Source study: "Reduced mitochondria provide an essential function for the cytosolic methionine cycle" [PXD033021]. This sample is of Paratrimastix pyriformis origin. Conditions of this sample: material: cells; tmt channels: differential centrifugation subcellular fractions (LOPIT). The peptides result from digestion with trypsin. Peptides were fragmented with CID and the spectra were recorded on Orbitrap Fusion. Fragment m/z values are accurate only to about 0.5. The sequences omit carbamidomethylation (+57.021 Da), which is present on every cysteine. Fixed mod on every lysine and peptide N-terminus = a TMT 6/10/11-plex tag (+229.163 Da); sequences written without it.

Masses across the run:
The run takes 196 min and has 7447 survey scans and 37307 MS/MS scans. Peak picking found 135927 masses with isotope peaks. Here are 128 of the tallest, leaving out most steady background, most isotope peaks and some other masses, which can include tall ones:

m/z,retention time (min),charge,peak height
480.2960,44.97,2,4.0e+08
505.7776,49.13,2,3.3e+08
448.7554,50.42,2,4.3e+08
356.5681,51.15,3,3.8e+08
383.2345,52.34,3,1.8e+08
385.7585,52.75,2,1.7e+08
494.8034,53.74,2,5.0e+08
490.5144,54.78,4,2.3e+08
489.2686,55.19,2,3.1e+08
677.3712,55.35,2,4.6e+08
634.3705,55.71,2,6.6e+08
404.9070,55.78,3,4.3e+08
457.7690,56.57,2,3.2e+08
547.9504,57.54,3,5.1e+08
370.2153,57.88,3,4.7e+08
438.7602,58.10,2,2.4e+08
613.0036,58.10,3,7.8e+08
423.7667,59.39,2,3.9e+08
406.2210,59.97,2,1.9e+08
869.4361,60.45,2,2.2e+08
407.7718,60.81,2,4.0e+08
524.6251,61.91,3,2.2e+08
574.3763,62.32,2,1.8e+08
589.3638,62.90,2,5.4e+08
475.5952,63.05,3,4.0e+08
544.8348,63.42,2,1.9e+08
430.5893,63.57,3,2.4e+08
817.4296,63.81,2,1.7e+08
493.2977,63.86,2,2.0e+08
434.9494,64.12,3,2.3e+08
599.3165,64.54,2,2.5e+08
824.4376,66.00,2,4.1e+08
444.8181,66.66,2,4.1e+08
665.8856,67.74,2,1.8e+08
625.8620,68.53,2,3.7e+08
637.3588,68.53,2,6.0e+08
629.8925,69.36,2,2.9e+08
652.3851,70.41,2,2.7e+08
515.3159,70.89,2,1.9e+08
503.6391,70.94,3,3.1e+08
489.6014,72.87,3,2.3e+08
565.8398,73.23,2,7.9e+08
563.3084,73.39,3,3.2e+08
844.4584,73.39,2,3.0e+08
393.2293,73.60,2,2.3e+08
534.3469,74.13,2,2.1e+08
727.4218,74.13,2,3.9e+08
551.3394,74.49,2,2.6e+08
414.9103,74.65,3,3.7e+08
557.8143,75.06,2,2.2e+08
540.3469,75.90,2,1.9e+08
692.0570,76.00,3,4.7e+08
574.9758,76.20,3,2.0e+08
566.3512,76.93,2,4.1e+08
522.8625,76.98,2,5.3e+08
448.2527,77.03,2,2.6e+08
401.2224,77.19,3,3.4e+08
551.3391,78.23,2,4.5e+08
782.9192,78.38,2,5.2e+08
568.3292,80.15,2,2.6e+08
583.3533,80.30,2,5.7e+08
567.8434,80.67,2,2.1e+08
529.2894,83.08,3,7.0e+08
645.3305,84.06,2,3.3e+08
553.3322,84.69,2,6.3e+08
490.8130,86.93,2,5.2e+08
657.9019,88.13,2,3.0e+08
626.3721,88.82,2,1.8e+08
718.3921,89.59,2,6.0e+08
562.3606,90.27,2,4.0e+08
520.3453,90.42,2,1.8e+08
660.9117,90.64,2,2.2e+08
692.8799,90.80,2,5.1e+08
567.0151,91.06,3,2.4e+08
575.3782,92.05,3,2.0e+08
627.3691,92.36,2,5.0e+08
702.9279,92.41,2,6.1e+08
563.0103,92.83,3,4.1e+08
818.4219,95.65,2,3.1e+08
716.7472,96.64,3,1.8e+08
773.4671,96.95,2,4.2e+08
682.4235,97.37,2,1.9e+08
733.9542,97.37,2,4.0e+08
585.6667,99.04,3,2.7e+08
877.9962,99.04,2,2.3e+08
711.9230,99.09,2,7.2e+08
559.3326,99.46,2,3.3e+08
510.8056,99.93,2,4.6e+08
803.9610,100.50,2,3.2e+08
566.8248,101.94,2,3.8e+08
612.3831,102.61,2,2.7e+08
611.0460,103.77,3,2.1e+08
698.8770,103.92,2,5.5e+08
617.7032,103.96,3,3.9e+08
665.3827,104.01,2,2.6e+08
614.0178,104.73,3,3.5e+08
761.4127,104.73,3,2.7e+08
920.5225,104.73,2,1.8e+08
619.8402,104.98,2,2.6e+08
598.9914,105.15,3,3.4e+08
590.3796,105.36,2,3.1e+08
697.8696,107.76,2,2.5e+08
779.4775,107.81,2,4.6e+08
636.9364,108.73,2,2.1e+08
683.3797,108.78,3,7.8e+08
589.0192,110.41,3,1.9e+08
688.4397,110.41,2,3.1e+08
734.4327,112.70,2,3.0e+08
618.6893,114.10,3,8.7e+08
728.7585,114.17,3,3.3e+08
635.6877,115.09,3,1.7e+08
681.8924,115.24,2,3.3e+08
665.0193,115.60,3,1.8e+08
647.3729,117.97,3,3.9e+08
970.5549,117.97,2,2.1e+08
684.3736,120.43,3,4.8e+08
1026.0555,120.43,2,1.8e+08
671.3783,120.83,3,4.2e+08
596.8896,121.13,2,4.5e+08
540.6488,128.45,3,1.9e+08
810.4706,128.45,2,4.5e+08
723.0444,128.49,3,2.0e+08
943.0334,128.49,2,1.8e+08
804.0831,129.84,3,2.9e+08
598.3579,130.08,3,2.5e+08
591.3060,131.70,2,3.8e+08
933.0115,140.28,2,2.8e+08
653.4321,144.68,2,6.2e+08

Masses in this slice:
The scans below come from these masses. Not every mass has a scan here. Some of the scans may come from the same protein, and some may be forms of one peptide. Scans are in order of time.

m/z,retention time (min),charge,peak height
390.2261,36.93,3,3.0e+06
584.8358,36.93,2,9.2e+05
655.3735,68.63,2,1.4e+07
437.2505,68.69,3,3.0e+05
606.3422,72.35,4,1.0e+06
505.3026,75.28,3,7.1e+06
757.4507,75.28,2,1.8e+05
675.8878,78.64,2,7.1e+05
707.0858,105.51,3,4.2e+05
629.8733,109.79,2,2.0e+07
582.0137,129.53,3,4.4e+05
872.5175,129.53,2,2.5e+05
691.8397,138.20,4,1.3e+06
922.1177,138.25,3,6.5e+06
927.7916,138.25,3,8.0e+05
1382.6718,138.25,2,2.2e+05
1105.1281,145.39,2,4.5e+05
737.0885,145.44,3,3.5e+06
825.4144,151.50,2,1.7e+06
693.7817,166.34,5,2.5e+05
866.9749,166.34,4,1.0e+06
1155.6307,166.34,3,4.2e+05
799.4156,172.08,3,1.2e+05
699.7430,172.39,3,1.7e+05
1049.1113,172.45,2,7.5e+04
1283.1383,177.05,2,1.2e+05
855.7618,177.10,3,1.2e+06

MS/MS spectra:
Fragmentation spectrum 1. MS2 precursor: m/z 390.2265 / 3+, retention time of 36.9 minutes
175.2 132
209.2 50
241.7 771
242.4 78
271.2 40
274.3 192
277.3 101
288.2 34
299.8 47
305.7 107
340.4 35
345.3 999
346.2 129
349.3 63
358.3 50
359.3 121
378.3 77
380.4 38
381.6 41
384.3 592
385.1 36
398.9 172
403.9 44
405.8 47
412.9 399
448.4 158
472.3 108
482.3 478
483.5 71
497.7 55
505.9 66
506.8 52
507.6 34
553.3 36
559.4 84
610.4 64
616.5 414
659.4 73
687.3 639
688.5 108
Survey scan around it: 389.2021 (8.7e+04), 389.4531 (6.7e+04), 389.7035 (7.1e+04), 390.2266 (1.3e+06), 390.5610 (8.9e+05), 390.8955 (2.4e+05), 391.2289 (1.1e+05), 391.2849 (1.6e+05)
Fragment annotation: y3 345.3; y4(2+) 241.7; b5 687.3; parent-H2O(3+) 384.3; y4 482.3; b4 616.5; b6(2+) 412.9; y2 274.3; b7(2+) 448.4; y1 175.2; b1 359.3; b2 472.3; b5 M+1 688.5; y6(2+) 305.7; y5(2+) 277.3; b3 559.4; y6 610.4; y7(2+) 349.3; y8(2+) 405.8; y5 553.3
Sequence: ELSGAHAVR
Confidence in the match: very high, 99%
From: Flavodoxin-ferredoxin fusion protein (PAPYR_13542, A0ABQ8UFS8)

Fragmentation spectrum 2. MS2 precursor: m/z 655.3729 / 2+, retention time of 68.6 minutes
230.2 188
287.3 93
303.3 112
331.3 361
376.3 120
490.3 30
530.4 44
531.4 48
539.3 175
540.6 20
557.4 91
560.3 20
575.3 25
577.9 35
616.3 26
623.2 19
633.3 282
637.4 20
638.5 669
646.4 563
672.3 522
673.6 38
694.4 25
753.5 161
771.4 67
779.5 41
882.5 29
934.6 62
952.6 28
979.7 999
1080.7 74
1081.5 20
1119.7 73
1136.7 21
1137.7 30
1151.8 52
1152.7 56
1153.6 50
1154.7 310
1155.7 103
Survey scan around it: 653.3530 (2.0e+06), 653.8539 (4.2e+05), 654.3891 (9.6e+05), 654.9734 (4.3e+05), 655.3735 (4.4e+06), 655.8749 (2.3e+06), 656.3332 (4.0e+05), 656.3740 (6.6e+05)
Fragment annotation: y6 979.7; y3 638.5; parent-H2O(2+) 646.4; b4 672.3; b1 331.3; y2 or b3-H2O 539.3; y4 753.5; y1 376.3; a1 303.3; b3 557.4; b5 771.4; b6 934.6; y6(2+) 490.3; y5 882.5
Sequence: TPEDVYK
Confidence in the match: very high, 99%
From: 26S proteasome non-ATPase regulatory subunit 2 (PAPYR_8540, A0ABQ8UAF9)

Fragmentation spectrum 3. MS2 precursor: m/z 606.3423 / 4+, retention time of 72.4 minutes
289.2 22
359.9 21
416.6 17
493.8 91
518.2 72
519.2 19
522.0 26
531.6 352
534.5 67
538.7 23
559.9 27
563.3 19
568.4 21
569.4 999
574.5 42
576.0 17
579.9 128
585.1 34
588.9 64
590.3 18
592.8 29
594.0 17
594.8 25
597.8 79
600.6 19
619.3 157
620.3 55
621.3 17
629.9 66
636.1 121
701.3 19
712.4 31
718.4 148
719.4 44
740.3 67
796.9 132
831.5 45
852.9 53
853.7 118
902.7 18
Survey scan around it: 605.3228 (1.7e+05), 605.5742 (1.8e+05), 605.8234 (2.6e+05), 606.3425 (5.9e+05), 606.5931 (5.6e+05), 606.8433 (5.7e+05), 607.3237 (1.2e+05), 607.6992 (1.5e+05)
Fragment annotation: a3 569.4; b11(3+) 531.6; y5 619.3; y6 718.4; b11(2+) 796.9; b14(3+) 636.1; b10(3+) 493.8; y4 518.2; b5(2+) 534.5; y12(2+) 629.9; y5 M+1 620.3; y7 831.5; y6 M+1 719.4; y2 289.2; y4 M+1 519.2
Sequence: THELKPGGAEILVTNDNR
Confidence in the match: very high, 99%
From: HECT-type E3 ubiquitin transferase (PAPYR_6785, A0ABQ8ULL0)

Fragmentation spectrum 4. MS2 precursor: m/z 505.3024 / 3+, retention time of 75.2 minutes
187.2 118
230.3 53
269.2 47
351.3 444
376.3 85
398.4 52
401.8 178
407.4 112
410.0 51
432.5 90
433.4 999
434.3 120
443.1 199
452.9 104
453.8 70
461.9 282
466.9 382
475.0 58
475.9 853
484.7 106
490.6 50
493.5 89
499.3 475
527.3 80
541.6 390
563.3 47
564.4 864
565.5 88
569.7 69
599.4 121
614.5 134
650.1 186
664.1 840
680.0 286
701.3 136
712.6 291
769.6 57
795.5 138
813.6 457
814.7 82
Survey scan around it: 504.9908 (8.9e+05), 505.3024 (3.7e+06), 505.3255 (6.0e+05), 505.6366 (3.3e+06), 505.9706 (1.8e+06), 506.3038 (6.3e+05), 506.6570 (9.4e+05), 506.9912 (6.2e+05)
Fragment annotation: y2 433.4; y3 564.4; b7(2+) 475.9; parent-H2O(3+) 499.3; b6 813.6; y4(2+) 351.3; b8(2+) 541.6; b7-H2O(2+) 466.9; b5 712.6; y5(2+) 401.8; y4 701.3; b4 599.4; y2 M+1 434.3; b6(2+) 407.4; y3 M+1 565.5; y1 376.3; b6 M+1 814.7; b6-H2O(2+) 398.4
Sequence: IAQGLTHMGK
Confidence in the match: very high, 99%
From: 26S proteasome non-ATPase regulatory subunit 2 (PAPYR_8540, A0ABQ8UAF9)

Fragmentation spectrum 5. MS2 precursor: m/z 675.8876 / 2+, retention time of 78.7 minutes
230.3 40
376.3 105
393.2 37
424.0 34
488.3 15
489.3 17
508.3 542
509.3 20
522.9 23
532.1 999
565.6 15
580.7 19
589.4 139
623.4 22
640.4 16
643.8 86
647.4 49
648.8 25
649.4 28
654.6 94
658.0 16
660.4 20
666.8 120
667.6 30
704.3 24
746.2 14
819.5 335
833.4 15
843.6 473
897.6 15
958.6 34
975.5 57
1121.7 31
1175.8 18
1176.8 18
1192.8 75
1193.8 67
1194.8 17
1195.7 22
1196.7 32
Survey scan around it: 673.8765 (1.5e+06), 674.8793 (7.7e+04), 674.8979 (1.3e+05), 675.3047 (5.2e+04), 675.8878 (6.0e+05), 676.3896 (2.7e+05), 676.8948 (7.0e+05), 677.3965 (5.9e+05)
Fragment annotation: y3 532.1; b2 508.3; y6 843.6; b5 819.5; parent-H2O(2+) 666.8; y1 376.3; b7 975.5; y4 647.4; b1 393.2; b4 704.3; b2 M+1 509.3
Sequence: YDPVN[Deamidated]GVK
Confidence in the match: very high, 99%
From: Flavodoxin-ferredoxin fusion protein (PAPYR_13542, A0ABQ8UFS8)

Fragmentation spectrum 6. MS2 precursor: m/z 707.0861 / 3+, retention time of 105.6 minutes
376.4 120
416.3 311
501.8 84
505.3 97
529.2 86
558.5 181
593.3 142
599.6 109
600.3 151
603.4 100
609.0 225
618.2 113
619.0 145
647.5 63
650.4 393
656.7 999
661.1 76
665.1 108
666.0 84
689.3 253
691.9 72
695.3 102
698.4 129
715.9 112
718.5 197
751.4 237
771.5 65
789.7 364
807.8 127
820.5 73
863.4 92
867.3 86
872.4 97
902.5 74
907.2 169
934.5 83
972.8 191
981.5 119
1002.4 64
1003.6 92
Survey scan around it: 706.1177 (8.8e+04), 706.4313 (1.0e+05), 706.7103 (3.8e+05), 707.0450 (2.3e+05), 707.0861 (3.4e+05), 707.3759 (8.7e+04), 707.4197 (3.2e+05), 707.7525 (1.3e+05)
Fragment annotation: b7(2+) 650.4; b3(2+) 416.3; y4 689.3; b9(2+) 751.4; y3-H2O 600.3; b6(2+) 593.3; b2-H2O 698.4; b10(2+) 807.8; y1 376.4; y3 618.2; b8(2+) 715.9; y2 505.3; b11(2+) 872.4; b5(2+) 529.2; y6 934.5; y5 820.5
Sequence: KEDLLQNMALEK
Confidence in the match: very high, 99%
From: Uncharacterized protein (PAPYR_1356, A0ABQ8UTL2)

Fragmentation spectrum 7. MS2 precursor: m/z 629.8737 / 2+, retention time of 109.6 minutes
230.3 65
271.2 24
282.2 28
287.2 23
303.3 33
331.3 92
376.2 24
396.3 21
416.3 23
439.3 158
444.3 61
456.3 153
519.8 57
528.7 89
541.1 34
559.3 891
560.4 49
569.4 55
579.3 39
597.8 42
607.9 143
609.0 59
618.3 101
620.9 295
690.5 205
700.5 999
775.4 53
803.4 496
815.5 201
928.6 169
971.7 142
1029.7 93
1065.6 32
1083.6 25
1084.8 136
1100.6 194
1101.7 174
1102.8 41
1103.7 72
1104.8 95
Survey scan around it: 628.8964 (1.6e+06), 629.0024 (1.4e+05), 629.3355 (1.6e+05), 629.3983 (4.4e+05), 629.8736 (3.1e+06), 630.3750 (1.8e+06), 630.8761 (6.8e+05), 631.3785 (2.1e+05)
Fragment annotation: y6 700.5; b3 559.3; b5 803.4; parent-H2O(2+) 620.9; b4 690.5; y7 815.5; y8 928.6; y4-NH3 439.3; y4 456.3; b7 971.7; b8 1084.8; b1 331.3; b2 444.3; y5 569.4; a5 775.4; b3 M+1 560.4; a1 303.3; y2-NH3 271.2; a2 416.3
Sequence: TIDMIPAIR
Confidence in the match: very high, 99%
From: Flavodoxin-ferredoxin fusion protein (PAPYR_13542, A0ABQ8UFS8)

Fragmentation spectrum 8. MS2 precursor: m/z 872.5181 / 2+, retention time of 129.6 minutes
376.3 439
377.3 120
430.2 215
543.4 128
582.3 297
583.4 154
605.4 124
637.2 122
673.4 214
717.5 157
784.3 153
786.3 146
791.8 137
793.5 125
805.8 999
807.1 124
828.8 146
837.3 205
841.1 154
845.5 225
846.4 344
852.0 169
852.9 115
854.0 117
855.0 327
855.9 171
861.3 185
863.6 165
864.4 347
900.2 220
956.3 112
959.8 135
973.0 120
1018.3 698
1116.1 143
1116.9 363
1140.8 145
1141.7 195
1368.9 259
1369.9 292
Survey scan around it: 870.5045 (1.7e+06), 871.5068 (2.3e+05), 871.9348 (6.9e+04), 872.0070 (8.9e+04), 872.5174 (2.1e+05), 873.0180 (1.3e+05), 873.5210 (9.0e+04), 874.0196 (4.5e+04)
Fragment annotation: y1 376.3; parent-NH3(2+) 864.4; b11 1368.9; y6 845.5; b2 430.2; parent-H2O(2+) 863.6; y4 717.5; b5 786.3; b9 1140.8; b3 543.4; y1 M+1 377.3; b7 956.3
Sequence: AEIENLGALIDK
Confidence in the match: very high, 99%
From: Uncharacterized protein (PAPYR_1356, A0ABQ8UTL2)

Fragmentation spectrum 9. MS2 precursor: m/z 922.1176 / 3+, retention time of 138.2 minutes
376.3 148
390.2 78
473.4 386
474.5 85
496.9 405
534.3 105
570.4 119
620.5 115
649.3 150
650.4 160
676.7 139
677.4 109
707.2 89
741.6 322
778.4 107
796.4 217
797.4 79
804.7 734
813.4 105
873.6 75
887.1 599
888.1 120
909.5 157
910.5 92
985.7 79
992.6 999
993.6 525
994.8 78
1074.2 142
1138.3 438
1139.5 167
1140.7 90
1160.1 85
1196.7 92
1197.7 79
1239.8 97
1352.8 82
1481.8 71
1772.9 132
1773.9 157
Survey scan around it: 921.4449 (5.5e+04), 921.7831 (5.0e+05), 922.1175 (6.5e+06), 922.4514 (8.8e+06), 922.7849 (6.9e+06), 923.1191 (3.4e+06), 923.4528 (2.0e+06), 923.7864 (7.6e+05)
Fragment annotation: y7 992.6; b13-H2O(2+) 804.7; b14(2+) 887.1; y7 M+1 993.6; y7(2+) 496.9; b11(2+) 741.6; y5 796.4; b3 650.4; b14 M+1 1773.9; b6 909.5; y4 649.3; y1 376.3; b10(2+) 676.7; b14 1772.9; y8(2+) 570.4; b9(2+) 620.5; b5 778.4; y3 534.3; b13(2+) 813.4; y9 1196.7; b6 M+1 910.5; y11(2+) 707.2; y9 M+1 1197.7; y5 M+1 797.4; b1 390.2; b11 1481.8
Sequence: CPYGAMSQDIESGFPVFDSAK
Confidence in the match: very high, 99%
From: Flavodoxin-ferredoxin fusion protein (PAPYR_13542, A0ABQ8UFS8)

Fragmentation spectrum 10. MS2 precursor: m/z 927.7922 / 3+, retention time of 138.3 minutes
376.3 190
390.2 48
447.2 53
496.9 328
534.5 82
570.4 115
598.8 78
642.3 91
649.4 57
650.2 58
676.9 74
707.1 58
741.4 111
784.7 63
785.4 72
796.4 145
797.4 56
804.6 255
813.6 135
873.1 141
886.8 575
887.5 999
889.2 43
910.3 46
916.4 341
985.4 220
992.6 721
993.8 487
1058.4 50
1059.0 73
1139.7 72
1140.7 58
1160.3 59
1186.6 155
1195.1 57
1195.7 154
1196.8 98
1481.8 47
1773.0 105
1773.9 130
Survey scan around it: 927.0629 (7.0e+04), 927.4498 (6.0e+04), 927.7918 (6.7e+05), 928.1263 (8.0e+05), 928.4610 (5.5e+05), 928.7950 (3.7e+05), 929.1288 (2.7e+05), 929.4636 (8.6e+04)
Fragment annotation: y7 992.6; y7(2+) 496.9; y1 376.3; y5 796.4; y8(2+) 570.4; y10(2+) 642.3; y3 534.5; y9(2+) 598.8; y8 1139.7; b3 650.2; y4 649.4; y5 M+1 797.4; y2 447.2; b1 390.2
Sequence: CPYGAM[Oxidation]SQDIESGFPVFDSAK with an M+1 precursor
Confidence in the match: high, 90%
From: Flavodoxin-ferredoxin fusion protein (PAPYR_13542, A0ABQ8UFS8)

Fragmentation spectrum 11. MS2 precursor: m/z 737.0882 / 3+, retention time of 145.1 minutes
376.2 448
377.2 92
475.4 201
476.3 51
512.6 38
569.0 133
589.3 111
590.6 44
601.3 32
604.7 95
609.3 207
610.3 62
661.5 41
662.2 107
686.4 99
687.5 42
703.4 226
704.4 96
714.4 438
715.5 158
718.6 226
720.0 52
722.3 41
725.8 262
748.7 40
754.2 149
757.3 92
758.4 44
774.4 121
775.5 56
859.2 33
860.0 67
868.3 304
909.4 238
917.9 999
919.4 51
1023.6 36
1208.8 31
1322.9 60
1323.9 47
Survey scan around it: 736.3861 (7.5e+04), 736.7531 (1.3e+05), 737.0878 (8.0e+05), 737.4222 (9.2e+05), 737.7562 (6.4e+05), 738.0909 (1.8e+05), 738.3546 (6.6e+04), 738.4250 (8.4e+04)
Fragment annotation: b15(2+) 917.9; y1 376.2; b4 714.4; b14(2+) 868.3; b11(2+) 718.6; y4 703.4; y2 475.4; b4 M+1 715.5; b12(2+) 754.2; b8(2+) 569.0; y5 774.4; y3 589.3; b10(2+) 662.2; y4-NH3 or a4 686.4; y4 M+1 704.4; b9(2+) 604.7; y1 M+1 377.2; y5-NH3 757.3; b10 1322.9; y5 M+1 775.5; y2 M+1 476.3; b10 M+1 1323.9; y5-NH3 M+1 758.4; y12(2+) 748.7; b7 1023.6; b3 601.3
Sequence: LEELPPDLADLANNVK
Confidence in the match: very high, 99%
From: 26S proteasome non-ATPase regulatory subunit 2 (PAPYR_8540, A0ABQ8UAF9)

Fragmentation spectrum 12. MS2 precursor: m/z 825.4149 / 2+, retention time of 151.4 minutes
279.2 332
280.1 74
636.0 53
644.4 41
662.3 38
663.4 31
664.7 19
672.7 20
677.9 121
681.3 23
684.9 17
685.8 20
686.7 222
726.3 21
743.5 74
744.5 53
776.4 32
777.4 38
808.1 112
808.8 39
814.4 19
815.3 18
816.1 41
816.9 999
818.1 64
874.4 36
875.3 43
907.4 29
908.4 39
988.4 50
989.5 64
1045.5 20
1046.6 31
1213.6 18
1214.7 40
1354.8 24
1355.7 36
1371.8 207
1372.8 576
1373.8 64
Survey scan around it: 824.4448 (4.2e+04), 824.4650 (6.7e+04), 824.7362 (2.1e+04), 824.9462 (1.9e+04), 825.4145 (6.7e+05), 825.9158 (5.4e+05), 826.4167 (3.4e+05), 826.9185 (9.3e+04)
Fragment annotation: y2 279.2; b11 1371.8; b4 743.5; y10-NH3 989.5; y7 662.3; b5 874.4; y8 776.4; y9 907.4; b11-NH3 1354.8; b7 1045.5; b9 1213.6
Sequence: WDIVMNGPAGTPY
Confidence in the match: very high, 99%
From: Ubiquitin-conjugating enzyme e2 d e (PAPYR_8936, A0ABQ8UF62)

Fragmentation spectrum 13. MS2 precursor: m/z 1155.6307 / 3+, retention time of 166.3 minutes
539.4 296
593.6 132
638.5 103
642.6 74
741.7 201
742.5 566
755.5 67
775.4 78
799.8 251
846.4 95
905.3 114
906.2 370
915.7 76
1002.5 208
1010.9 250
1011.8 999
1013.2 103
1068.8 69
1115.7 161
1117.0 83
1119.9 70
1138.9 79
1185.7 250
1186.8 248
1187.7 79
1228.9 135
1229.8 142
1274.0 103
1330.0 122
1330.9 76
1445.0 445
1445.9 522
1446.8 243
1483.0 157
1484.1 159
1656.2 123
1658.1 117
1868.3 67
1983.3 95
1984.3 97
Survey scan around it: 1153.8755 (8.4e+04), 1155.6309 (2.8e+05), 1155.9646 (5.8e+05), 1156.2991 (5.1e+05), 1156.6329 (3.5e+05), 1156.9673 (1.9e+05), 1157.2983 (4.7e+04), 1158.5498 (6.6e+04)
Fragment annotation: b11 1445.0; y2 539.4; y12(2+) 799.8; y16(2+) 1010.9; y8 1185.7; b8 1115.7; y11 M+1 1484.1; y11 1483.0; b9 1228.9; y8(2+) 593.6; b13 1656.2; b10 1330.0; y3 638.5; b16 M+1 1984.3; b16 1983.3; y5 846.4; y4 775.4; b10 M+1 1330.9; b6 915.7; b4 642.6; y17(2+) 1068.8; b5 755.5; b15 1868.3
Sequence: VLLSICSLLTDPNPDDPLSPEIAHVYK
Confidence in the match: very high, 99%
From: Ubiquitin-conjugating enzyme E2 4 (PAPYR_2029, A0ABQ8UQM1)

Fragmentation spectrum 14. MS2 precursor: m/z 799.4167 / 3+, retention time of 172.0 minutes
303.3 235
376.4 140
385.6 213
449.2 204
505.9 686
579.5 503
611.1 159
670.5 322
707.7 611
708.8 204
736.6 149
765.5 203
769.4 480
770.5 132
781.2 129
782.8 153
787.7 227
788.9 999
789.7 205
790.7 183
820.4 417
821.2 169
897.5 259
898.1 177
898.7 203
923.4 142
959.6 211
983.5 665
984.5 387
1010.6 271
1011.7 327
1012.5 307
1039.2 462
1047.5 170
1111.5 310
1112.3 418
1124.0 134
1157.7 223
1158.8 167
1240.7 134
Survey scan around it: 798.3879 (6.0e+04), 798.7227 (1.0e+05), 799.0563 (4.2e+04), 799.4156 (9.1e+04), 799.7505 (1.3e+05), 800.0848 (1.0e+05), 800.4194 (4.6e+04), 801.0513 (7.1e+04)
Fragment annotation: b11(2+) 788.9; b7(2+) 505.9; y9 983.5; b10(2+) 707.7; b8(2+) 579.5; b5 769.4; y8 820.4; y9 M+1 984.5; b4 670.5; y10 1111.5; b7 1010.6; b6 897.5; y3 303.3; b8 1157.7; b16(2+) 1047.5; y8 M+1 821.2; b8 M+1 1158.8; b5 M+1 770.5
Sequence: VEVLVQLFQQYDDDTAGAR
Confidence in the match: very high, 99%
From: Uncharacterized protein (PAPYR_3297, A0ABQ8UN93)

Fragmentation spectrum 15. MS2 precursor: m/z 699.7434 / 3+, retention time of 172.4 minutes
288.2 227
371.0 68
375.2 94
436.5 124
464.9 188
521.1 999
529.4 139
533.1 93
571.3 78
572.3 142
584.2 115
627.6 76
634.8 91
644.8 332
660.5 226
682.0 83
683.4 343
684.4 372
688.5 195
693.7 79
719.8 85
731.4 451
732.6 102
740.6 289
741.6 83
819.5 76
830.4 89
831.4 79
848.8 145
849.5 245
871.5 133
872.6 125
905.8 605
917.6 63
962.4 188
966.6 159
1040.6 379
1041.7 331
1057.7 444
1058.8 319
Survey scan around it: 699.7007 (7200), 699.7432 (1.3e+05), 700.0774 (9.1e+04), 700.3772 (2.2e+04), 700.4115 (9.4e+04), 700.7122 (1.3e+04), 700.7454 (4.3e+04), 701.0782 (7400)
Fragment annotation: y9(2+) 521.1; b16(2+) or y17(2+) 905.8; y6 731.4; b9 1057.7; y9 1040.6; b12(2+) 684.4; b5 683.4; b9 M+1 1058.8; b6 740.6; y2 288.2; y5 660.5; b8(2+) 464.9; b17(2+) 962.4; b9(2+) 529.4; b7 871.5; b7(2+) 436.5; b4 584.2; b11(2+) 634.8; y7 830.4; b13(2+) 719.8; b6 M+1 741.6; parent-H2O(3+) 693.7; b6(2+) 371.0
Sequence: GLALVGMGEPLVAQMLLR
Confidence in the match: very high, 99%
From: 26S proteasome non-ATPase regulatory subunit 2 (PAPYR_8540, A0ABQ8UAF9)

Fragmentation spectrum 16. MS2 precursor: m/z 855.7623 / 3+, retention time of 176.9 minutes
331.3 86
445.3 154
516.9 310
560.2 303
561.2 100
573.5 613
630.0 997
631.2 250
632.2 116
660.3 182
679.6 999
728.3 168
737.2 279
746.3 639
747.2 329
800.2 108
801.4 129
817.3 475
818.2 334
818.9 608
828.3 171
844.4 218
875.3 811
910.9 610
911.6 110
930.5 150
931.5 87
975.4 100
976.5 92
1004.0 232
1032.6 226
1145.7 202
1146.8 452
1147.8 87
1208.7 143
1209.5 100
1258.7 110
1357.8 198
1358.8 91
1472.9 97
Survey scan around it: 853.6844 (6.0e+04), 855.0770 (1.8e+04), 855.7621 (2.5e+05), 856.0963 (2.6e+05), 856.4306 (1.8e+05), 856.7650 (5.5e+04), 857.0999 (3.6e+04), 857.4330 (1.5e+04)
Fragment annotation: b11(2+) 679.6; b10(2+) 630.0; b14(2+) 875.3; y7 746.3; b9(2+) 573.5; b15(2+) 910.9; b13(2+) 818.9; y8 817.3; b20(2+) 1146.8; y7 M+1 747.2; y5 560.2; b12(2+) 737.2; b17(2+) 1004.0; b8 1032.6; b9 1145.7; b11 1357.8; b4 660.3; b6 828.3; y7-H2O or b12-H2O(2+) 728.3; y4 445.3; y9 930.5; y11 1208.7; b10 1258.7; y8-NH3 or a6 800.2; b7 975.4; y11 M+1 1209.5; y5 M+1 561.2; b12 1472.9; b11 M+1 1358.8; y9 M+1 931.5; y3 331.3
Sequence: DEADPAFGLLVDYLADADNGVR
Confidence in the match: very high, 99%
From: 26S proteasome non-ATPase regulatory subunit 2 (PAPYR_8540, A0ABQ8UAF9)

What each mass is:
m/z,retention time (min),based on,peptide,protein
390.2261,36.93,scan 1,ELSGAHAVR,Flavodoxin-ferredoxin fusion protein (A0ABQ8UFS8)
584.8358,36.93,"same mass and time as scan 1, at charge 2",ELSGAHAVR,Flavodoxin-ferredoxin fusion protein (A0ABQ8UFS8)
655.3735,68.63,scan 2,TPEDVYK,26S proteasome non-ATPase regulatory subunit 2 (A0ABQ8UAF9)
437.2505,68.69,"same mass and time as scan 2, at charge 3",TPEDVYK,26S proteasome non-ATPase regulatory subunit 2 (A0ABQ8UAF9)
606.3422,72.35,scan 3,THELKPGGAEILVTNDNR,HECT-type E3 ubiquitin transferase (A0ABQ8ULL0)
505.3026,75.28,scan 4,IAQGLTHMGK,26S proteasome non-ATPase regulatory subunit 2 (A0ABQ8UAF9)
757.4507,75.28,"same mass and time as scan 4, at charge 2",IAQGLTHMGK,26S proteasome non-ATPase regulatory subunit 2 (A0ABQ8UAF9)
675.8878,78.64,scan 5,YDPVN[Deamidated]GVK,Flavodoxin-ferredoxin fusion protein (A0ABQ8UFS8)
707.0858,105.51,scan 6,KEDLLQNMALEK,Uncharacterized protein (A0ABQ8UTL2)
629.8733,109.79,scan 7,TIDMIPAIR,Flavodoxin-ferredoxin fusion protein (A0ABQ8UFS8)
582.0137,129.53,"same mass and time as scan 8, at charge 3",AEIENLGALIDK,Uncharacterized protein (A0ABQ8UTL2)
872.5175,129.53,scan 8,AEIENLGALIDK,Uncharacterized protein (A0ABQ8UTL2)
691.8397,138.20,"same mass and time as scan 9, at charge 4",CPYGAMSQDIESGFPVFDSAK,Flavodoxin-ferredoxin fusion protein (A0ABQ8UFS8)
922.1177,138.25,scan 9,CPYGAMSQDIESGFPVFDSAK,Flavodoxin-ferredoxin fusion protein (A0ABQ8UFS8)
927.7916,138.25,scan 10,CPYGAM[Oxidation]SQDIESGFPVFDSAK with an M+1 precursor,Flavodoxin-ferredoxin fusion protein (A0ABQ8UFS8)
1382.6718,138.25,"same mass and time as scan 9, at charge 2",CPYGAMSQDIESGFPVFDSAK,Flavodoxin-ferredoxin fusion protein (A0ABQ8UFS8)
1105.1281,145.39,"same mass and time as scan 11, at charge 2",LEELPPDLADLANNVK,26S proteasome non-ATPase regulatory subunit 2 (A0ABQ8UAF9)
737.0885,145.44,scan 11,LEELPPDLADLANNVK,26S proteasome non-ATPase regulatory subunit 2 (A0ABQ8UAF9)
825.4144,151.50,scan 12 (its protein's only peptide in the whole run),WDIVMNGPAGTPY,Ubiquitin-conjugating enzyme e2 d e (A0ABQ8UF62) (rests on one peptide)
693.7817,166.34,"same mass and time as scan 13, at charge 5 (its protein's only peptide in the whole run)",VLLSICSLLTDPNPDDPLSPEIAHVYK,Ubiquitin-conjugating enzyme E2 4 (A0ABQ8UQM1) (rests on one peptide)
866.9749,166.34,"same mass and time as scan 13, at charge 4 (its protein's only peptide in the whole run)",VLLSICSLLTDPNPDDPLSPEIAHVYK,Ubiquitin-conjugating enzyme E2 4 (A0ABQ8UQM1) (rests on one peptide)
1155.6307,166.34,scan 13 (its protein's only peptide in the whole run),VLLSICSLLTDPNPDDPLSPEIAHVYK,Ubiquitin-conjugating enzyme E2 4 (A0ABQ8UQM1) (rests on one peptide)
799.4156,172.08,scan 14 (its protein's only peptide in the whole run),VEVLVQLFQQYDDDTAGAR,Uncharacterized protein (A0ABQ8UN93) (rests on one peptide)
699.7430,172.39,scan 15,GLALVGMGEPLVAQMLLR,26S proteasome non-ATPase regulatory subunit 2 (A0ABQ8UAF9)
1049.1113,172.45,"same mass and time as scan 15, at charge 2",GLALVGMGEPLVAQMLLR,26S proteasome non-ATPase regulatory subunit 2 (A0ABQ8UAF9)
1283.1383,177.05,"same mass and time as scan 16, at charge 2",DEADPAFGLLVDYLADADNGVR,26S proteasome non-ATPase regulatory subunit 2 (A0ABQ8UAF9)
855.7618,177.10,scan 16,DEADPAFGLLVDYLADADNGVR,26S proteasome non-ATPase regulatory subunit 2 (A0ABQ8UAF9)

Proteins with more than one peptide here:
- Scans 1, 5, 7, 9 and 10: 4 peptides of Flavodoxin-ferredoxin fusion protein (PAPYR_13542, A0ABQ8UFS8). These scans cover residues 24-41, 212-232 and 263-270 of its 322 residues.
- Scans 2, 4, 11, 15 and 16: 5 peptides of 26S proteasome non-ATPase regulatory subunit 2 (PAPYR_8540, A0ABQ8UAF9). These scans cover residues 100-115, 134-140, 251-272, 418-435 and 526-535 of its 916 residues.
- Scans 6 and 8: 2 peptides of Uncharacterized protein (PAPYR_1356, A0ABQ8UTL2). These scans cover residues 132-143 and 410-421 of its 546 residues.